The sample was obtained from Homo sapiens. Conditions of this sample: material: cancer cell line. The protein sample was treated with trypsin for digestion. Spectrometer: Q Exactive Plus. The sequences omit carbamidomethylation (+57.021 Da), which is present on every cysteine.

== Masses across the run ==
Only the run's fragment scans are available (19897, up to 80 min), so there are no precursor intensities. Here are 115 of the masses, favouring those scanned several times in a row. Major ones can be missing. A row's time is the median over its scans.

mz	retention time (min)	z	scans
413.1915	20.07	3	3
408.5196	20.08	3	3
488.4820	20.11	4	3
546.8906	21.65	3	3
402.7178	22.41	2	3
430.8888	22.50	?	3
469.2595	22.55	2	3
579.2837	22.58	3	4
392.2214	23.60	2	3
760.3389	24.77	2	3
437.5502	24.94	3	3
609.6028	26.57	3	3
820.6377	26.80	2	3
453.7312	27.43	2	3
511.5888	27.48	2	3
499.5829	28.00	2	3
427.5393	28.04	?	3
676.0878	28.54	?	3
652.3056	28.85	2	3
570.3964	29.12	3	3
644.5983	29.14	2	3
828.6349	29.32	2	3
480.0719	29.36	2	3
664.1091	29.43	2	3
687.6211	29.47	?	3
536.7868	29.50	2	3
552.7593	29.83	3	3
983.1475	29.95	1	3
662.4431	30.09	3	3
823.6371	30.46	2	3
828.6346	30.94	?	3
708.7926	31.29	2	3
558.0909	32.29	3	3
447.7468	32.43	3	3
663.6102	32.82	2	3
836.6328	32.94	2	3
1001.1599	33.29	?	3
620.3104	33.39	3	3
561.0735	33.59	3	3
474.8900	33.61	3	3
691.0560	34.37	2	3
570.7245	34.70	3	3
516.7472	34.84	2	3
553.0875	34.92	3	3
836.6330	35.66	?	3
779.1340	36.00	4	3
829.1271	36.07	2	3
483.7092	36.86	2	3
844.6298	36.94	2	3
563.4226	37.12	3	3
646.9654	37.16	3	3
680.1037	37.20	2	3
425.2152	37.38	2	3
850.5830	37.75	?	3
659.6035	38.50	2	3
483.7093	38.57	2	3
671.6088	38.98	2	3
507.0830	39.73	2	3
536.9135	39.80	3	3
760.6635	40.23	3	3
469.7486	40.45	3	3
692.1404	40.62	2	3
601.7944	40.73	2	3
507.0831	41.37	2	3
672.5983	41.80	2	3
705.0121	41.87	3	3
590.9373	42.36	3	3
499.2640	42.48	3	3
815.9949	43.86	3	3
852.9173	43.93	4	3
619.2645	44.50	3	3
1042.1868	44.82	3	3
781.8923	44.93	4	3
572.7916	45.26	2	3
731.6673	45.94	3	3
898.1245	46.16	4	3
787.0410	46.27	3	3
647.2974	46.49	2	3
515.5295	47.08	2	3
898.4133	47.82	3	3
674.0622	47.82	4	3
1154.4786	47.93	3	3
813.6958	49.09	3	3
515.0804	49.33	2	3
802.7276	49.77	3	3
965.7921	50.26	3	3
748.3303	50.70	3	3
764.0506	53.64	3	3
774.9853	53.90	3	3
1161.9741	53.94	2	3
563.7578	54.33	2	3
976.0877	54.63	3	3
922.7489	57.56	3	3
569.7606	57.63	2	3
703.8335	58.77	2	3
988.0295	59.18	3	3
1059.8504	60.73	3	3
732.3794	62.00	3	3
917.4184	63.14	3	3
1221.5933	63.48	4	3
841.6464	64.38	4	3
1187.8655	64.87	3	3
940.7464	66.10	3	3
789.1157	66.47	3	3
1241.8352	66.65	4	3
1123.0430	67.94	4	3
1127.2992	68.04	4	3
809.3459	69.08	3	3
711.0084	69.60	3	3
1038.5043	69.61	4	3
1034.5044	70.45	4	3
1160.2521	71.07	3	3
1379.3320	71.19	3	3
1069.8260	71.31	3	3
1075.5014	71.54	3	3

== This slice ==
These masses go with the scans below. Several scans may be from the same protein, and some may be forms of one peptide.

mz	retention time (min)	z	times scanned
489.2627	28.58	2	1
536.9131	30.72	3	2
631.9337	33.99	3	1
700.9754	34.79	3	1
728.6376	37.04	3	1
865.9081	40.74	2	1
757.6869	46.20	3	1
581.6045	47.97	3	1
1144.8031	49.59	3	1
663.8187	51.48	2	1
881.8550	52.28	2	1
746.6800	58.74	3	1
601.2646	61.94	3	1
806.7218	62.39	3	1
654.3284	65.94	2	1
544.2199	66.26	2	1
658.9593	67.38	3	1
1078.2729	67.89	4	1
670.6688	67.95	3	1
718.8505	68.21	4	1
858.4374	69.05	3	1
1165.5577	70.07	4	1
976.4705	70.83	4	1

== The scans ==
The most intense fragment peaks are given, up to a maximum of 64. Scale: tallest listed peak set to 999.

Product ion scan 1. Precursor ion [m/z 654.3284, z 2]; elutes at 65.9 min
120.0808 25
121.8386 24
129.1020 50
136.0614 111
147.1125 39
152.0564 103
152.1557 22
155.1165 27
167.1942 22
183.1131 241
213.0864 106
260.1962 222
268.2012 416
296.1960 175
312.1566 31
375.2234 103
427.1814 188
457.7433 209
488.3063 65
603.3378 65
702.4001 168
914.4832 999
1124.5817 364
Rank 1: IS[+79.9663]IPDVDLDLK
Match confidence: near certain
Source protein: Neuroblast differentiation-associated protein AHNAK (AHNAK, Q09666)
Ions assigned:
120.0808 25 unassigned
121.8386 24 unassigned
129.1020 50 y1-18
136.0614 111 unassigned
147.1125 39 y1
152.0564 103 unassigned
152.1557 22 unassigned
155.1165 27 unassigned
167.1942 22 unassigned
183.1131 241 b2-98
213.0864 106 internal PD
260.1962 222 y2
268.2012 416 unassigned
296.1960 175 b3-98
312.1566 31 internal PDV
375.2234 103 y3
427.1814 188 internal PDVD
457.7433 209 y8^2
488.3063 65 y4
603.3378 65 y5
702.4001 168 y6
914.4832 999 y8
1124.5817 364 unassigned

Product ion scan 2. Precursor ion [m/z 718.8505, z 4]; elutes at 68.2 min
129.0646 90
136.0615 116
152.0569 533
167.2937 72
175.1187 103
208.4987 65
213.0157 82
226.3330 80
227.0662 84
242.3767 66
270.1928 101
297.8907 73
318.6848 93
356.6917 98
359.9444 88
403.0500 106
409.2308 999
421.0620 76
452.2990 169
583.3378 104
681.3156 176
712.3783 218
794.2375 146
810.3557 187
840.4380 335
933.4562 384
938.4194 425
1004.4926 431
Rank 1: RLS[+79.9663]LMEQVSGVEAFLQASQPPDPHR
Match confidence: very likely
Source protein: Insulin receptor substrate 2 (IRS2, Q9Y4H2)
Ions assigned:
129.0646 90 unassigned
136.0615 116 unassigned
152.0569 533 unassigned
167.2937 72 unassigned
175.1187 103 y1
208.4987 65 unassigned
213.0157 82 unassigned
226.3330 80 unassigned
227.0662 84 unassigned
242.3767 66 unassigned
270.1928 101 b2
297.8907 73 unassigned
318.6848 93 unassigned
356.6917 98 b6-98^2
359.9444 88 unassigned
403.0500 106 unassigned
409.2308 999 y3
421.0620 76 unassigned
452.2990 169 b4-98
583.3378 104 b5-98
681.3156 176 b5
712.3783 218 b6-98
794.2375 146 unassigned
810.3557 187 b6
840.4380 335 b7-98
933.4562 384 y8
938.4194 425 b7
1004.4926 431 y9

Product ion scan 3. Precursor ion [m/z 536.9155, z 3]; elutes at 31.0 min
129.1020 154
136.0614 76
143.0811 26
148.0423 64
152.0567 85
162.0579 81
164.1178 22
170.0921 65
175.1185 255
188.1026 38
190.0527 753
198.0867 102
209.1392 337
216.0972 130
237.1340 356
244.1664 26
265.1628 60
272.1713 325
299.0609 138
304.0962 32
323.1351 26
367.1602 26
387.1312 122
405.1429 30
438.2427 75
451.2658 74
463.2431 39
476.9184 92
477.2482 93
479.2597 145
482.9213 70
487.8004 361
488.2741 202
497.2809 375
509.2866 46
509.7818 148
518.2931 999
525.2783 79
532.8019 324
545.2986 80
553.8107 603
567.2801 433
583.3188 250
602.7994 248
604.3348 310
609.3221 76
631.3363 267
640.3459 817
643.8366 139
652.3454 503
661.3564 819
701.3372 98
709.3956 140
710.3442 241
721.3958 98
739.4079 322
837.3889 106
Rank 1: [+42.0106]-M[+15.9949]NTAPSRPS[+79.9663]PTRR
Match confidence: likely
Next best: [+42.0106]-M[+15.9949]NTAPS[+79.9663]RPSPTRR, long shot; [+42.0106]-M[+15.9949]NTAPSRPSPT[+79.9663]RR, long shot
Source protein: Nuclear receptor coactivator 5 (NCOA5, Q9HCD5)
Ions assigned (top candidate):
129.1020 154 unassigned
136.0614 76 unassigned
143.0811 26 unassigned
148.0423 64 unassigned
152.0567 85 unassigned
162.0579 81 a1
164.1178 22 unassigned
170.0921 65 unassigned
175.1185 255 y1
188.1026 38 internal NT-28
190.0527 753 b1
198.0867 102 internal NT-18
209.1392 337 unassigned
216.0972 130 internal NT
237.1340 356 unassigned
244.1664 26 unassigned
265.1628 60 y4^2
272.1713 325 unassigned
299.0609 138 unassigned
304.0962 32 b2
323.1351 26 unassigned
367.1602 26 unassigned
387.1312 122 b3-18
405.1429 30 b3
438.2427 75 internal PSRP
451.2658 74 unassigned
463.2431 39 unassigned
476.9184 92 unassigned
477.2482 93 unassigned
479.2597 145 unassigned
482.9213 70 unassigned
487.8004 361 unassigned
488.2741 202 unassigned
497.2809 375 unassigned
509.2866 46 unassigned
509.7818 148 unassigned
518.2931 999 y9-98^2
525.2783 79 unassigned
532.8019 324 unassigned
545.2986 80 unassigned
553.8107 603 y10-98^2
567.2801 433 y9^2
583.3188 250 unassigned
602.7994 248 y10^2
604.3348 310 y11-98^2
609.3221 76 unassigned
631.3363 267 unassigned
640.3459 817 unassigned
643.8366 139 unassigned
652.3454 503 unassigned
661.3564 819 y12-98^2
701.3372 98 y12-18^2
709.3956 140 unassigned
710.3442 241 y12^2
721.3958 98 unassigned
739.4079 322 unassigned
837.3889 106 unassigned

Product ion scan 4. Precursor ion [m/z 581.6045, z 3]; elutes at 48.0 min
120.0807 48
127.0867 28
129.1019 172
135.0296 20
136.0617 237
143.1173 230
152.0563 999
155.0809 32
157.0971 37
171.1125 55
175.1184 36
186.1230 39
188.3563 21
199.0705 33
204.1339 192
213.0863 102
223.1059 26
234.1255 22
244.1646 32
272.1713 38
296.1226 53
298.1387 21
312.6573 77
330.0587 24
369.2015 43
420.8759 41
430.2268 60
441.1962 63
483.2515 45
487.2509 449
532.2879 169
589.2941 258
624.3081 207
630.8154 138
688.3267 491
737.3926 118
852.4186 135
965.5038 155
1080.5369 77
Rank 1: VGIDT[+79.9663]PDIDIHGPEGK
Match confidence: near certain
Source protein: Neuroblast differentiation-associated protein AHNAK (AHNAK, Q09666)
Ions assigned:
120.0807 48 unassigned
127.0867 28 internal GP-28
129.1019 172 a2
135.0296 20 unassigned
136.0617 237 unassigned
143.1173 230 internal GI-28
152.0563 999 unassigned
155.0809 32 internal GP
157.0971 37 b2
171.1125 55 internal GI
175.1184 36 unassigned
186.1230 39 y2-18
188.3563 21 unassigned
199.0705 33 unassigned
204.1339 192 y2
213.0863 102 internal PD
223.1059 26 unassigned
234.1255 22 unassigned
244.1646 32 unassigned
272.1713 38 unassigned
296.1226 53 unassigned
298.1387 21 unassigned
312.6573 77 y6^2
330.0587 24 unassigned
369.2015 43 y7^2
420.8759 41 unassigned
430.2268 60 y4
441.1962 63 internal PDID
483.2515 45 y9^2
487.2509 449 y5
532.2879 169 unassigned
589.2941 258 y11^2
624.3081 207 y6
630.8154 138 y12-98^2
688.3267 491 y13-98^2
737.3926 118 y7
852.4186 135 y8
965.5038 155 y9
1080.5369 77 y10

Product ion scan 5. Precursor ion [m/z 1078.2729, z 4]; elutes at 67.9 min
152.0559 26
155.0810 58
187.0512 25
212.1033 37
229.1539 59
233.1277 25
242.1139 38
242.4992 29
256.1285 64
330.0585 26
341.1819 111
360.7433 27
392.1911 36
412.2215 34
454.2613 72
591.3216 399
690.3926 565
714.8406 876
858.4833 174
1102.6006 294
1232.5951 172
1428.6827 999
Rank 1: [+42.0106]-AQVLHVPAPFPGTPGPAS[+79.9663]PPAFPAKDPDPPYSVETPYGYR
Match confidence: long shot
Next best: [+42.0106]-AQVLHVPAPFPGT[+79.9663]PGPASPPAFPAKDPDPPYSVETPYGYR, long shot
Source protein: KN motif and ankyrin repeat domain-containing protein 2 (KANK2, Q63ZY3), if the peptide is right
Ions assigned (top candidate):
152.0559 26 unassigned
155.0810 58 internal PG
187.0512 25 unassigned
212.1033 37 unassigned
229.1539 59 unassigned
233.1277 25 unassigned
242.1139 38 b2
242.4992 29 unassigned
256.1285 64 internal PGT
330.0585 26 unassigned
341.1819 111 b3
360.7433 27 unassigned
392.1911 36 unassigned
412.2215 34 internal PAKD
454.2613 72 b4
591.3216 399 b5
690.3926 565 b6
714.8406 876 y12^2
858.4833 174 b8
1102.6006 294 b10
1232.5951 172 y22^2
1428.6827 999 y12

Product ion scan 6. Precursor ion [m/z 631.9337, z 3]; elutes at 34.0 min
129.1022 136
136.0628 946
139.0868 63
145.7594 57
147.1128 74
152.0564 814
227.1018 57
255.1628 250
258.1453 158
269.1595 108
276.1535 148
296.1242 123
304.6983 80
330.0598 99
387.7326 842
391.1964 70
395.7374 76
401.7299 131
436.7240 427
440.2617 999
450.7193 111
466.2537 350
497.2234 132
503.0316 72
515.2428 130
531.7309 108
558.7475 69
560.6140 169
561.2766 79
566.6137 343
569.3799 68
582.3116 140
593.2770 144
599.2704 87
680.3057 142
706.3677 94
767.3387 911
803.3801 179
Rank 1: SRLT[+79.9663]PVS[+79.9663]PESSSTEEK
Match confidence: likely
Next best: S[+79.9663]RLTPVS[+79.9663]PESSSTEEK, long shot
Source protein: Sequestosome-1 (SQSTM1, Q13501)
Ions assigned (top candidate):
129.1022 136 y1-18
136.0628 946 unassigned
139.0868 63 unassigned
145.7594 57 unassigned
147.1128 74 y1
152.0564 814 unassigned
227.1018 57 unassigned
255.1628 250 unassigned
258.1453 158 y2-18
269.1595 108 b5-98^2
276.1535 148 y2
296.1242 123 unassigned
304.6983 80 unassigned
330.0598 99 unassigned
387.7326 842 unassigned
391.1964 70 unassigned
395.7374 76 unassigned
401.7299 131 unassigned
436.7240 427 unassigned
440.2617 999 b4-98
450.7193 111 b8-98^2
466.2537 350 unassigned
497.2234 132 y9^2
503.0316 72 unassigned
515.2428 130 b9-98^2
531.7309 108 y10-98^2
558.7475 69 b10-98^2
560.6140 169 unassigned
561.2766 79 unassigned
566.6137 343 unassigned
569.3799 68 unassigned
582.3116 140 unassigned
593.2770 144 y5
599.2704 87 precursor-98^3
680.3057 142 y6
706.3677 94 unassigned
767.3387 911 y7
803.3801 179 b7-98

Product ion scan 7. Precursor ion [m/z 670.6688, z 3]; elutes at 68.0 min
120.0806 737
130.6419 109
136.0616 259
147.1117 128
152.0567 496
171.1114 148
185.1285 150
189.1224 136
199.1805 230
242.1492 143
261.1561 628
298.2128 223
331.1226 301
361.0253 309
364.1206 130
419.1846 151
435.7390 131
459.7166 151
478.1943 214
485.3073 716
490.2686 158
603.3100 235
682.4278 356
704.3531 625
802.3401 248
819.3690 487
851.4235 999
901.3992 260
Rank 1: ANNSDFGLVAAVFTNDINK
Match confidence: very likely
Source protein: Retinal dehydrogenase 2 (ALDH1A2, O94788)
Ions assigned:
120.0806 737 F immonium
130.6419 109 unassigned
136.0616 259 unassigned
147.1117 128 y1
152.0567 496 unassigned
171.1114 148 internal GL
185.1285 150 unassigned
189.1224 136 unassigned
199.1805 230 unassigned
242.1492 143 internal VAA
261.1561 628 y2
298.2128 223 unassigned
331.1226 301 internal TND
361.0253 309 unassigned
364.1206 130 unassigned
419.1846 151 unassigned
435.7390 131 unassigned
459.7166 151 unassigned
478.1943 214 internal FTND
485.3073 716 unassigned
490.2686 158 unassigned
603.3100 235 y5
682.4278 356 unassigned
704.3531 625 y6
802.3401 248 b8-17
819.3690 487 b8
851.4235 999 y7
901.3992 260 b9-17

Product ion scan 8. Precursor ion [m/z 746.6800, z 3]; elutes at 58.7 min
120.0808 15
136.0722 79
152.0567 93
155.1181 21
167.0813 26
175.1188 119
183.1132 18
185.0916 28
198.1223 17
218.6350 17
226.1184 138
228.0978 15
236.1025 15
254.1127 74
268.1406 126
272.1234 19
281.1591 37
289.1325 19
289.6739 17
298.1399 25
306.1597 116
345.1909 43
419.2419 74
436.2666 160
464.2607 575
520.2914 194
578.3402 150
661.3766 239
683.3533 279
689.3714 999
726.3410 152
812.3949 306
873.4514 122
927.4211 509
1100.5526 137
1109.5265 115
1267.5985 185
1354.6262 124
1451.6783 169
Rank 1: [-17.0265]-QRPVPQPSSAS[+79.9663]LDEYTLMR
Match confidence: likely
Next best: [-17.0265]-QRPVPQPSS[+79.9663]ASLDEYTLMR, long shot
Source protein: Insulin receptor substrate 2 (IRS2, Q9Y4H2)
Ions assigned (top candidate):
120.0808 15 unassigned
136.0722 79 unassigned
152.0567 93 unassigned
155.1181 21 unassigned
167.0813 26 internal PS-18
175.1188 119 y1
183.1132 18 unassigned
185.0916 28 internal PS
198.1223 17 internal PQ-28
218.6350 17 unassigned
226.1184 138 internal PQ
228.0978 15 unassigned
236.1025 15 unassigned
254.1127 74 internal PSS-18
268.1406 126 b2
272.1234 19 internal PSS
281.1591 37 b5^2
289.1325 19 y2-17
289.6739 17 unassigned
298.1399 25 unassigned
306.1597 116 y2
345.1909 43 b6^2
419.2419 74 y3
436.2666 160 a4
464.2607 575 b4
520.2914 194 y4
578.3402 150 unassigned
661.3766 239 a6
683.3533 279 y5
689.3714 999 b6
726.3410 152 y13-98^2
812.3949 306 y6
873.4514 122 b8
927.4211 509 y7
1100.5526 137 b11-98
1109.5265 115 y9-98
1267.5985 185 y11-98
1354.6262 124 y12-98
1451.6783 169 y13-98

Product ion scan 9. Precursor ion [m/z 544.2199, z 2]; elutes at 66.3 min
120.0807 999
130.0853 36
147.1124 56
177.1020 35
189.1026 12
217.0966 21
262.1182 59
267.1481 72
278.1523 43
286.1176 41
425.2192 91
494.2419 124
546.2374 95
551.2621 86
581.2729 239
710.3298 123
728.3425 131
Rank 1: GGFFSS[+79.9663]FMK
Match confidence: very likely
Next best: GGFFS[+79.9663]SFMK, long shot
Source protein: Tyrosine-protein kinase ABL2 (ABL2, P42684)
Ions assigned (top candidate):
120.0807 999 F immonium
130.0853 36 y1-17
147.1124 56 y1
177.1020 35 unassigned
189.1026 12 unassigned
217.0966 21 unassigned
262.1182 59 b3
267.1481 72 unassigned
278.1523 43 y2
286.1176 41 unassigned
425.2192 91 y3
494.2419 124 y4-98
546.2374 95 unassigned
551.2621 86 unassigned
581.2729 239 y5-98
710.3298 123 unassigned
728.3425 131 y6-98

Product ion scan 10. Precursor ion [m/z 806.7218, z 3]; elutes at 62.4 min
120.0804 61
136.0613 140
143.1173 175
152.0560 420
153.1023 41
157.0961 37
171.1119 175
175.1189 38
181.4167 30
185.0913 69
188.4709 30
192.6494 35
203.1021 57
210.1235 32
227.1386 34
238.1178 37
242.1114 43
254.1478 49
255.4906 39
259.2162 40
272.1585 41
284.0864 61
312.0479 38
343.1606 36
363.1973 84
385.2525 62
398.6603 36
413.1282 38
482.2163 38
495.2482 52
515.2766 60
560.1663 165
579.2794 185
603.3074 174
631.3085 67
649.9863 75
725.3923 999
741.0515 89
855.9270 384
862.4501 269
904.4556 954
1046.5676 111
Rank 1: AVTTGT[+79.9663]PPDFFSAALHPGGEPLR
Match confidence: likely
Next best: AVTT[+79.9663]GTPPDFFSAALHPGGEPLR, long shot
Source protein: Insulin receptor substrate 2 (IRS2, Q9Y4H2)
Ions assigned (top candidate):
120.0804 61 F immonium
136.0613 140 unassigned
143.1173 175 a2
152.0560 420 unassigned
153.1023 41 b2-18
157.0961 37 unassigned
171.1119 175 b2
175.1189 38 y1
181.4167 30 unassigned
185.0913 69 internal TT-18
188.4709 30 unassigned
192.6494 35 unassigned
203.1021 57 internal TT
210.1235 32 unassigned
227.1386 34 unassigned
238.1178 37 unassigned
242.1114 43 unassigned
254.1478 49 b3-18
255.4906 39 unassigned
259.2162 40 unassigned
272.1585 41 b3
284.0864 61 unassigned
312.0479 38 unassigned
343.1606 36 unassigned
363.1973 84 y7^2
385.2525 62 y3
398.6603 36 unassigned
413.1282 38 unassigned
482.2163 38 unassigned
495.2482 52 unassigned
515.2766 60 y10-17^2
560.1663 165 unassigned
579.2794 185 unassigned
603.3074 174 unassigned
631.3085 67 unassigned
649.9863 75 unassigned
725.3923 999 y7
741.0515 89 unassigned
855.9270 384 y16^2
862.4501 269 y8
904.4556 954 y17^2
1046.5676 111 y10

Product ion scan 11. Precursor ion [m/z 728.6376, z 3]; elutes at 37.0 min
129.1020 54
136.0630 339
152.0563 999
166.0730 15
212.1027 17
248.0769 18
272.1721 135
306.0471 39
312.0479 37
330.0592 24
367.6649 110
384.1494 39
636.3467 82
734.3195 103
Rank 1: KS[+79.9663]SEGGVGVGPGGGDEPPTS[+79.9663]PR
Match confidence: long shot
Next best: KSS[+79.9663]EGGVGVGPGGGDEPPTS[+79.9663]PR, long shot
Source protein: Insulin receptor substrate 2 (IRS2, Q9Y4H2), if the peptide is right
Ions assigned (top candidate):
129.1020 54 unassigned
136.0630 339 unassigned
152.0563 999 unassigned
166.0730 15 unassigned
212.1027 17 internal GPG
248.0769 18 b4-17^2
272.1721 135 y2
306.0471 39 unassigned
312.0479 37 unassigned
330.0592 24 unassigned
367.6649 110 y6^2
384.1494 39 internal PGGGD
636.3467 82 y6-98
734.3195 103 y6

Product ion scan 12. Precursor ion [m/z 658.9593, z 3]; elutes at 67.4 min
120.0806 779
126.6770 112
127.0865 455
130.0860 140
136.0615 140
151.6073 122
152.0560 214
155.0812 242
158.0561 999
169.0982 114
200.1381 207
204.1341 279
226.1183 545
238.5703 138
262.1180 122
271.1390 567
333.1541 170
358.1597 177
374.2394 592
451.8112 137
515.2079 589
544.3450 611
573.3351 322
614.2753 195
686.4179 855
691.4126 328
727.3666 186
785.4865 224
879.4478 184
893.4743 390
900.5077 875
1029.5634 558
Rank 1: GPAFNMAS[+79.9663]PESDFGINLK
Match confidence: very likely
Source protein: Neuroblast differentiation-associated protein AHNAK (AHNAK, Q09666)
Ions assigned:
120.0806 779 F immonium
126.6770 112 unassigned
127.0865 455 a2
130.0860 140 y1-17
136.0615 140 unassigned
151.6073 122 unassigned
152.0560 214 unassigned
155.0812 242 b2
158.0561 999 unassigned
169.0982 114 unassigned
200.1381 207 unassigned
204.1341 279 unassigned
226.1183 545 b3
238.5703 138 unassigned
262.1180 122 unassigned
271.1390 567 unassigned
333.1541 170 internal AFN
358.1597 177 unassigned
374.2394 592 y3
451.8112 137 unassigned
515.2079 589 unassigned
544.3450 611 y5
573.3351 322 unassigned
614.2753 195 unassigned
686.4179 855 unassigned
691.4126 328 y6
727.3666 186 unassigned
785.4865 224 unassigned
879.4478 184 unassigned
893.4743 390 y8
900.5077 875 unassigned
1029.5634 558 unassigned

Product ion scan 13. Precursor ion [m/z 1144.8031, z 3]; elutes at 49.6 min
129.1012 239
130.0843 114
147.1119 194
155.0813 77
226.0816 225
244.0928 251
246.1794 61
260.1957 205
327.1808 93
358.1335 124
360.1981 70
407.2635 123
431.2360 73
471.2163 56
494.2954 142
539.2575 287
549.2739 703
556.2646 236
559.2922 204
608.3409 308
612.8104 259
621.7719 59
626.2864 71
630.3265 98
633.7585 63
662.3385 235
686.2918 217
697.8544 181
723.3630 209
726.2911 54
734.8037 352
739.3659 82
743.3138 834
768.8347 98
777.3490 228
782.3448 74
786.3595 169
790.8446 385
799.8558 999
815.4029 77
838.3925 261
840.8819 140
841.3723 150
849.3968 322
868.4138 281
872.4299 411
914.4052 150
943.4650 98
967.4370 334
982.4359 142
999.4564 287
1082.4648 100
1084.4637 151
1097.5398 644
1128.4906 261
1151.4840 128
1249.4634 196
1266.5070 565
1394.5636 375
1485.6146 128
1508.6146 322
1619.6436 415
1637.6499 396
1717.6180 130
Rank 1: SKEGHSLEMENENLVENGADS[+79.9663]DEDDNSFLK
Match confidence: near certain
Source protein: LIM domain and actin-binding protein 1 (LIMA1, Q9UHB6)
Ions assigned:
129.1012 239 y1-18
130.0843 114 y1-17
147.1119 194 y1
155.0813 77 unassigned
226.0816 225 internal EN-18
244.0928 251 internal EN
246.1794 61 unassigned
260.1957 205 y2
327.1808 93 unassigned
358.1335 124 internal NEN
360.1981 70 unassigned
407.2635 123 y3
431.2360 73 unassigned
471.2163 56 internal NENL
494.2954 142 y4
539.2575 287 b5
549.2739 703 unassigned
556.2646 236 unassigned
559.2922 204 unassigned
608.3409 308 y5
612.8104 259 unassigned
621.7719 59 b11^2
626.2864 71 b6
630.3265 98 unassigned
633.7585 63 y11-98^2
662.3385 235 unassigned
686.2918 217 b12^2
697.8544 181 unassigned
723.3630 209 y6
726.2911 54 unassigned
734.8037 352 b13-17^2
739.3659 82 b7
743.3138 834 b13^2
768.8347 98 unassigned
777.3490 228 unassigned
782.3448 74 unassigned
786.3595 169 unassigned
790.8446 385 b14-18^2
799.8558 999 b14^2
815.4029 77 unassigned
838.3925 261 y7
840.8819 140 b15-17^2
841.3723 150 unassigned
849.3968 322 b15^2
868.4138 281 b8
872.4299 411 unassigned
914.4052 150 unassigned
943.4650 98 unassigned
967.4370 334 y8
982.4359 142 b9-17
999.4564 287 b9
1082.4648 100 y9
1084.4637 151 unassigned
1097.5398 644 unassigned
1128.4906 261 b10
1151.4840 128 y10-98
1249.4634 196 y10
1266.5070 565 y11-98
1394.5636 375 y13-98
1485.6146 128 b13
1508.6146 322 y14-98
1619.6436 415 unassigned
1637.6499 396 y15-98
1717.6180 130 y15-18

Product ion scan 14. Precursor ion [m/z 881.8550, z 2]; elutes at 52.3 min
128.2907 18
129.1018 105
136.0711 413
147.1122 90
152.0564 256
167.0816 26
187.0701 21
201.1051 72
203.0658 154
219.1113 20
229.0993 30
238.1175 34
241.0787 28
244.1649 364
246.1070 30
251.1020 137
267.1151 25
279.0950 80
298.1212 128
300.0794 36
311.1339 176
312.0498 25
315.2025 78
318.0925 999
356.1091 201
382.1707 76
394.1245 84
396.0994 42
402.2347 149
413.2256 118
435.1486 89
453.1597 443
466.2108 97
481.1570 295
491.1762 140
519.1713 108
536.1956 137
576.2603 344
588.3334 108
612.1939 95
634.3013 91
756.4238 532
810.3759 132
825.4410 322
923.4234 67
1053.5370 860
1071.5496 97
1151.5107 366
Rank 1: SDDYMPMS[+79.9663]PASVSAPK
Match confidence: near certain
Source protein: Insulin receptor substrate 2 (IRS2, Q9Y4H2)
Ions assigned:
128.2907 18 unassigned
129.1018 105 y1-18
136.0711 413 unassigned
147.1122 90 y1
152.0564 256 unassigned
167.0816 26 unassigned
187.0701 21 unassigned
201.1051 72 internal MP-28
203.0658 154 b2
219.1113 20 unassigned
229.0993 30 internal MP
238.1175 34 unassigned
241.0787 28 unassigned
244.1649 364 y2
246.1070 30 unassigned
251.1020 137 internal DY-28
267.1151 25 unassigned
279.0950 80 internal DY
298.1212 128 unassigned
300.0794 36 b3-18
311.1339 176 unassigned
312.0498 25 unassigned
315.2025 78 y3
318.0925 999 b3
356.1091 201 unassigned
382.1707 76 unassigned
394.1245 84 internal DDY
396.0994 42 internal PMS[+79.9663]
402.2347 149 y4
413.2256 118 y9-98^2
435.1486 89 unassigned
453.1597 443 a4
466.2108 97 unassigned
481.1570 295 b4
491.1762 140 unassigned
519.1713 108 unassigned
536.1956 137 unassigned
576.2603 344 y11^2
588.3334 108 y6
612.1939 95 b5
634.3013 91 unassigned
756.4238 532 y8
810.3759 132 unassigned
825.4410 322 y9-98
923.4234 67 y9
1053.5370 860 y11-98
1071.5496 97 unassigned
1151.5107 366 y11

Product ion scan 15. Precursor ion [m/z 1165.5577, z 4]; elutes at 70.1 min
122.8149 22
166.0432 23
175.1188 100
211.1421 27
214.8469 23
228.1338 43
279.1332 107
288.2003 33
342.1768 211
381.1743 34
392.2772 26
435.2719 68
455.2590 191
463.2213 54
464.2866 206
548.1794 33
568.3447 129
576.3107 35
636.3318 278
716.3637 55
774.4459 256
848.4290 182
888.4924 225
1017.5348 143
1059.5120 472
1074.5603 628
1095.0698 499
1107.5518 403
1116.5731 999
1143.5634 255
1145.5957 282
Rank 1: not identified

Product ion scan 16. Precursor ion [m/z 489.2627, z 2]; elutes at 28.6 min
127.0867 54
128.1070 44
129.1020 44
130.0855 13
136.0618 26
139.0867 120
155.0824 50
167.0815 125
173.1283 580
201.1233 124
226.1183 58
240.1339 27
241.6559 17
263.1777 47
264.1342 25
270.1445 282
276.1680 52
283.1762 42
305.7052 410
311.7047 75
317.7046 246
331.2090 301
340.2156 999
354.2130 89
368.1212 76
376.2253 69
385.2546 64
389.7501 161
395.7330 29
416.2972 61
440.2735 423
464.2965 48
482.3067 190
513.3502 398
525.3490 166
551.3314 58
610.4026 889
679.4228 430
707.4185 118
Rank 1: TVS[+79.9663]PPIRK
Match confidence: near certain
Source protein: LIM domain and actin-binding protein 1 (LIMA1, Q9UHB6)
Ions assigned:
127.0867 54 unassigned
128.1070 44 unassigned
129.1020 44 y1-18
130.0855 13 y1-17
136.0618 26 unassigned
139.0867 120 unassigned
155.0824 50 unassigned
167.0815 125 unassigned
173.1283 580 a2
201.1233 124 b2
226.1183 58 unassigned
240.1339 27 unassigned
241.6559 17 unassigned
263.1777 47 unassigned
264.1342 25 unassigned
270.1445 282 b3-98
276.1680 52 unassigned
283.1762 42 unassigned
305.7052 410 y5^2
311.7047 75 unassigned
317.7046 246 unassigned
331.2090 301 unassigned
340.2156 999 y6-98^2
354.2130 89 unassigned
368.1212 76 b3
376.2253 69 unassigned
385.2546 64 unassigned
389.7501 161 y7-98^2
395.7330 29 unassigned
416.2972 61 y3
440.2735 423 precursor-98^2
464.2965 48 internal PPIR
482.3067 190 unassigned
513.3502 398 y4
525.3490 166 unassigned
551.3314 58 unassigned
610.4026 889 y5
679.4228 430 y6-98
707.4185 118 unassigned

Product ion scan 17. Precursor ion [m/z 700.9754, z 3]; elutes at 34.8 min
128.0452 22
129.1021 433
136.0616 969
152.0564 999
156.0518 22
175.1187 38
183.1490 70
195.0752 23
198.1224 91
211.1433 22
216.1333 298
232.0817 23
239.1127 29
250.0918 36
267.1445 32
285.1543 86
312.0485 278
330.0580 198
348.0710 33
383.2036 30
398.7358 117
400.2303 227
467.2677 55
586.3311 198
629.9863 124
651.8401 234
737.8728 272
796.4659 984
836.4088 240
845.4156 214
Rank 1: SKS[+79.9663]QS[+79.9663]SGSSATHPISVPGAR
Match confidence: long shot
Next best: SKS[+79.9663]QSSGSS[+79.9663]ATHPISVPGAR, long shot; SKS[+79.9663]QSS[+79.9663]GSSATHPISVPGAR, long shot; SKS[+79.9663]QSSGS[+79.9663]SATHPISVPGAR, long shot
Source protein: Insulin receptor substrate 2 (IRS2, Q9Y4H2), if the peptide is right
Ions assigned (top candidate):
128.0452 22 unassigned
129.1021 433 unassigned
136.0616 969 unassigned
152.0564 999 unassigned
156.0518 22 unassigned
175.1187 38 y1
183.1490 70 unassigned
195.0752 23 unassigned
198.1224 91 b2-18
211.1433 22 unassigned
216.1333 298 b2
232.0817 23 unassigned
239.1127 29 unassigned
250.0918 36 unassigned
267.1445 32 unassigned
285.1543 86 b3-98
312.0485 278 unassigned
330.0580 198 unassigned
348.0710 33 unassigned
383.2036 30 y4-17
398.7358 117 y8^2
400.2303 227 y4
467.2677 55 y9^2
586.3311 198 y6
629.9863 124 unassigned
651.8401 234 unassigned
737.8728 272 unassigned
796.4659 984 y8
836.4088 240 unassigned
845.4156 214 unassigned

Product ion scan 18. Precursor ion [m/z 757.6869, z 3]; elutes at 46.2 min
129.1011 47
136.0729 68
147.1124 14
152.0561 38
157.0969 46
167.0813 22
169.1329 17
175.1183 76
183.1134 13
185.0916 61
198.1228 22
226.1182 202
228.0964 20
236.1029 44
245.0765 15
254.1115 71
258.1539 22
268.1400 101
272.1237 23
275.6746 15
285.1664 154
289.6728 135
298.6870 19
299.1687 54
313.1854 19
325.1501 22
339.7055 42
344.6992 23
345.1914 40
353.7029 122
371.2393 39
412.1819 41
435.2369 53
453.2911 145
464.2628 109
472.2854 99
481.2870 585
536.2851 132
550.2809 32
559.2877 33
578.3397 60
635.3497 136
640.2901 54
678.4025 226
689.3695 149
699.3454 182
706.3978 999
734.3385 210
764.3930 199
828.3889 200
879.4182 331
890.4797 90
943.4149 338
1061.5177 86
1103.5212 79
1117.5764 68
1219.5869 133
Rank 1: QRPVPQPSS[+79.9663]ASLDEYTLM[+15.9949]R
Match confidence: toss-up
Next best: QRPVPQPSSAS[+79.9663]LDEYTLM[+15.9949]R, toss-up
Source protein: Insulin receptor substrate 2 (IRS2, Q9Y4H2)
Ions assigned (top candidate):
129.1011 47 unassigned
136.0729 68 Y immonium
147.1124 14 unassigned
152.0561 38 unassigned
157.0969 46 internal PS-28
167.0813 22 internal PS-18
169.1329 17 unassigned
175.1183 76 y1
183.1134 13 unassigned
185.0916 61 internal PS
198.1228 22 internal PQ-28
226.1182 202 internal PQ
228.0964 20 unassigned
236.1029 44 unassigned
245.0765 15 internal DE
254.1115 71 unassigned
258.1539 22 y2-64
268.1400 101 b2-17
272.1237 23 unassigned
275.6746 15 unassigned
285.1664 154 b2
289.6728 135 b5^2
298.6870 19 unassigned
299.1687 54 unassigned
313.1854 19 unassigned
325.1501 22 unassigned
339.7055 42 unassigned
344.6992 23 b6-18^2
345.1914 40 b6-17^2
353.7029 122 b6^2
371.2393 39 y3-64
412.1819 41 unassigned
435.2369 53 y3
453.2911 145 a4
464.2628 109 b4-17
472.2854 99 y4-64
481.2870 585 b4
536.2851 132 y4
550.2809 32 unassigned
559.2877 33 b11-98^2
578.3397 60 b5
635.3497 136 y5-64
640.2901 54 unassigned
678.4025 226 a6
689.3695 149 b6-17
699.3454 182 y5
706.3978 999 b6
734.3385 210 y13-98^2
764.3930 199 y6-64
828.3889 200 y6
879.4182 331 y7-64
890.4797 90 b8
943.4149 338 y7
1061.5177 86 unassigned
1103.5212 79 unassigned
1117.5764 68 b11-98
1219.5869 133 unassigned

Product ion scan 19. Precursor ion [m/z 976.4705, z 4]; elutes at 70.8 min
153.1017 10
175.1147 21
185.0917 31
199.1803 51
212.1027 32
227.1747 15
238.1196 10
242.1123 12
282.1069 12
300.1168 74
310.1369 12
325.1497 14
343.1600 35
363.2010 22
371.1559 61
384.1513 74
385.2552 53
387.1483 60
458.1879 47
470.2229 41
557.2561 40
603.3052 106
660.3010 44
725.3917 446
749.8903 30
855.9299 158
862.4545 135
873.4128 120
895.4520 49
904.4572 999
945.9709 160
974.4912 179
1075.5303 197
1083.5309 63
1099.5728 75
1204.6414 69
Rank 1: LLPNGDYLNVSPSDAVTTGT[+79.9663]PPDFFSAALHPGGEPLR
Match confidence: very likely
Source protein: Insulin receptor substrate 2 (IRS2, Q9Y4H2)
Ions assigned:
153.1017 10 unassigned
175.1147 21 unassigned
185.0917 31 internal SP
199.1803 51 a2
212.1027 32 internal PN
227.1747 15 b2
238.1196 10 unassigned
242.1123 12 unassigned
282.1069 12 internal PSD-18
300.1168 74 internal PSD
310.1369 12 internal PPD
325.1497 14 unassigned
343.1600 35 unassigned
363.2010 22 y7^2
371.1559 61 internal PSDA
384.1513 74 internal PNGD
385.2552 53 y3
387.1483 60 internal SPSD
458.1879 47 unassigned
470.2229 41 internal PSDAV
557.2561 40 unassigned
603.3052 106 y17^3
660.3010 44 internal PNGDYL
725.3917 446 y7
749.8903 30 y14^2
855.9299 158 y16^2
862.4545 135 y8
873.4128 120 unassigned
895.4520 49 y17-18^2
904.4572 999 y17^2
945.9709 160 y18-98^2
974.4912 179 y19-98^2
1075.5303 197 y21-98^2
1083.5309 63 unassigned
1099.5728 75 b10
1204.6414 69 y12

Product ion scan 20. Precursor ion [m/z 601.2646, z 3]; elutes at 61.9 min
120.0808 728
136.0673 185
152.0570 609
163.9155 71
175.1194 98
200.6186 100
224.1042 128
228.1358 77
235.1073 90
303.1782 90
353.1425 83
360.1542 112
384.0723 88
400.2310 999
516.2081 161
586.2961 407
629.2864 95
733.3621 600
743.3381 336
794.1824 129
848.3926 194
Rank 1: S[+79.9663]PGEYINIDFGEPGAR
Match confidence: near certain
Source protein: Insulin receptor substrate 2 (IRS2, Q9Y4H2)
Ions assigned:
120.0808 728 F immonium
136.0673 185 unassigned
152.0570 609 unassigned
163.9155 71 unassigned
175.1194 98 y1
200.6186 100 y4^2
224.1042 128 b3-98
228.1358 77 internal IN
235.1073 90 unassigned
303.1782 90 y3
353.1425 83 b4-98
360.1542 112 unassigned
384.0723 88 unassigned
400.2310 999 y4
516.2081 161 b5-98
586.2961 407 y6
629.2864 95 unassigned
733.3621 600 y7
743.3381 336 b7-98
794.1824 129 unassigned
848.3926 194 y8

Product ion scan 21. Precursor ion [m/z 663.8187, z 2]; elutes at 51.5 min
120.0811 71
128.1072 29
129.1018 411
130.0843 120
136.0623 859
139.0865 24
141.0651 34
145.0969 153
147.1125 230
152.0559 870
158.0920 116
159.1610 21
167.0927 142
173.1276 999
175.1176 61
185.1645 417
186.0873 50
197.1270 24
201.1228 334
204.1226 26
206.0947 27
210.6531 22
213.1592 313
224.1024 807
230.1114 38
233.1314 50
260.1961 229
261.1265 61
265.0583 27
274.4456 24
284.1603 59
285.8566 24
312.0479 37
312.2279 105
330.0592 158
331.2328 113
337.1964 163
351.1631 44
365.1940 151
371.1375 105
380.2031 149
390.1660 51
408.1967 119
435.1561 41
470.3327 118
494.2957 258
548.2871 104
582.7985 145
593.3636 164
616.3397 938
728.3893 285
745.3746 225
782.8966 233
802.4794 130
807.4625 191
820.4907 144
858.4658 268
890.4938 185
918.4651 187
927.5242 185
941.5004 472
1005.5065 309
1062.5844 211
Rank 1: unassigned

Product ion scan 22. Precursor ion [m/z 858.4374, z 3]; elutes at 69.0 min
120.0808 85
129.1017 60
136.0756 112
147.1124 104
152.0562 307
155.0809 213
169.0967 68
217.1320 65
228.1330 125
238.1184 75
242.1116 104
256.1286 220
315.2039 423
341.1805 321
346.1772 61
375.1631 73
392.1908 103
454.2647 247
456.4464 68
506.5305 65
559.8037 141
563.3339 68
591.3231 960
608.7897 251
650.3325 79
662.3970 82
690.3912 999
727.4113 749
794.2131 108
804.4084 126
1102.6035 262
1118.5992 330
Rank 1: [+42.0106]-AQVLHVPAPFPGTPGPAS[+79.9663]PPAFPAK
Match confidence: very likely
Source protein: KN motif and ankyrin repeat domain-containing protein 2 (KANK2, Q63ZY3)
Ions assigned:
120.0808 85 F immonium
129.1017 60 y1-18
136.0756 112 unassigned
147.1124 104 y1
152.0562 307 unassigned
155.0809 213 internal PG
169.0967 68 internal PA
217.1320 65 unassigned
228.1330 125 internal QV
238.1184 75 internal PGT-18
242.1116 104 b2
256.1286 220 internal PGT
315.2039 423 y3
341.1805 321 b3
346.1772 61 unassigned
375.1631 73 unassigned
392.1908 103 unassigned
454.2647 247 b4
456.4464 68 unassigned
506.5305 65 unassigned
559.8037 141 y12-98^2
563.3339 68 unassigned
591.3231 960 b5
608.7897 251 y12^2
650.3325 79 unassigned
662.3970 82 a6
690.3912 999 b6
727.4113 749 y7
794.2131 108 unassigned
804.4084 126 unassigned
1102.6035 262 b10
1118.5992 330 y12-98

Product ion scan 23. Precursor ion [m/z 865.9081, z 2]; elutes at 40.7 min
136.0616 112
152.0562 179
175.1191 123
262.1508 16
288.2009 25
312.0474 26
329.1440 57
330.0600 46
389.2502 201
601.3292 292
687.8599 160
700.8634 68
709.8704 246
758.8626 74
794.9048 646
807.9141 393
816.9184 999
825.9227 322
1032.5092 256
Rank 1: VDNLTYRTS[+79.9663]PDTLR
Match confidence: likely
Next best: VDNLT[+79.9663]YRTSPDTLR, long shot
Source protein: Serine/arginine-rich splicing factor 2 (SRSF2, Q01130)
Ions assigned (top candidate):
136.0616 112 unassigned
152.0562 179 unassigned
175.1191 123 y1
262.1508 16 unassigned
288.2009 25 y2
312.0474 26 unassigned
329.1440 57 b3
330.0600 46 unassigned
389.2502 201 y3
601.3292 292 y5
687.8599 160 unassigned
700.8634 68 unassigned
709.8704 246 y12-98^2
758.8626 74 y12^2
794.9048 646 unassigned
807.9141 393 unassigned
816.9184 999 precursor-98^2
825.9227 322 unassigned
1032.5092 256 b9-98

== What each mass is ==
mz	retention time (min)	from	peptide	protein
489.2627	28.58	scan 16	TVS[+79.9663]PPIRK	LIMA1
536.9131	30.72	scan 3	[+42.0106]-M[+15.9949]NTAPSRPS[+79.9663]PTRR (site uncertain)	NCOA5
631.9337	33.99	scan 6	SRLT[+79.9663]PVS[+79.9663]PESSSTEEK (site uncertain)	SQSTM1
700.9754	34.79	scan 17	SKS[+79.9663]QS[+79.9663]SGSSATHPISVPGAR (only a guess)	IRS2, if the peptide is right
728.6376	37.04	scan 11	KS[+79.9663]SEGGVGVGPGGGDEPPTS[+79.9663]PR (only a guess)	IRS2, if the peptide is right
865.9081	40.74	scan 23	VDNLTYRTS[+79.9663]PDTLR (site uncertain)	SRSF2
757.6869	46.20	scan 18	QRPVPQPSS[+79.9663]ASLDEYTLM[+15.9949]R (site uncertain)	IRS2
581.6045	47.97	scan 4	VGIDT[+79.9663]PDIDIHGPEGK	AHNAK
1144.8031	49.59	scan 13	SKEGHSLEMENENLVENGADS[+79.9663]DEDDNSFLK	LIMA1
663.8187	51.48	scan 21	not assigned	-
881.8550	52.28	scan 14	SDDYMPMS[+79.9663]PASVSAPK	IRS2
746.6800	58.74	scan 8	[-17.0265]-QRPVPQPSSAS[+79.9663]LDEYTLMR (site uncertain)	IRS2
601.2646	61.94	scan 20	S[+79.9663]PGEYINIDFGEPGAR	IRS2
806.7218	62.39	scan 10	AVTTGT[+79.9663]PPDFFSAALHPGGEPLR (site uncertain)	IRS2
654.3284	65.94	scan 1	IS[+79.9663]IPDVDLDLK	AHNAK
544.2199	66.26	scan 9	GGFFSS[+79.9663]FMK (site uncertain)	ABL2
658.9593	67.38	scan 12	GPAFNMAS[+79.9663]PESDFGINLK	AHNAK
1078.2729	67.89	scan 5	[+42.0106]-AQVLHVPAPFPGTPGPAS[+79.9663]PPAFPAKDPDPPYSVETPYGYR (only a guess)	KANK2, if the peptide is right
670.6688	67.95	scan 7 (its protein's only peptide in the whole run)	ANNSDFGLVAAVFTNDINK	ALDH1A2 (rests on one peptide)
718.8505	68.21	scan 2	RLS[+79.9663]LMEQVSGVEAFLQASQPPDPHR	IRS2
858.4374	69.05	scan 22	[+42.0106]-AQVLHVPAPFPGTPGPAS[+79.9663]PPAFPAK	KANK2
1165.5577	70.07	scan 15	not assigned	-
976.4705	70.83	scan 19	LLPNGDYLNVSPSDAVTTGT[+79.9663]PPDFFSAALHPGGEPLR	IRS2

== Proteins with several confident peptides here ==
- Scans 1, 4 and 12: 3 peptides of Neuroblast differentiation-associated protein AHNAK (AHNAK, Q09666). These scans cover residues 4560-4575, 4849-4859 and 5545-5562 of its 5890 residues.
- Scans 2, 8, 10, 14, 18, 19 and 20: 6 peptides of Insulin receptor substrate 2 (IRS2, Q9Y4H2). These scans cover residues 584-602, 672-687, 760-796, 915-930 and 1107-1131 of its 1338 residues. Scans 11 and 17 may belong here too.
- Scans 13 and 16: 2 peptides of LIM domain and actin-binding protein 1 (LIMA1, Q9UHB6). These scans cover residues 607-614 and 666-695 of its 759 residues.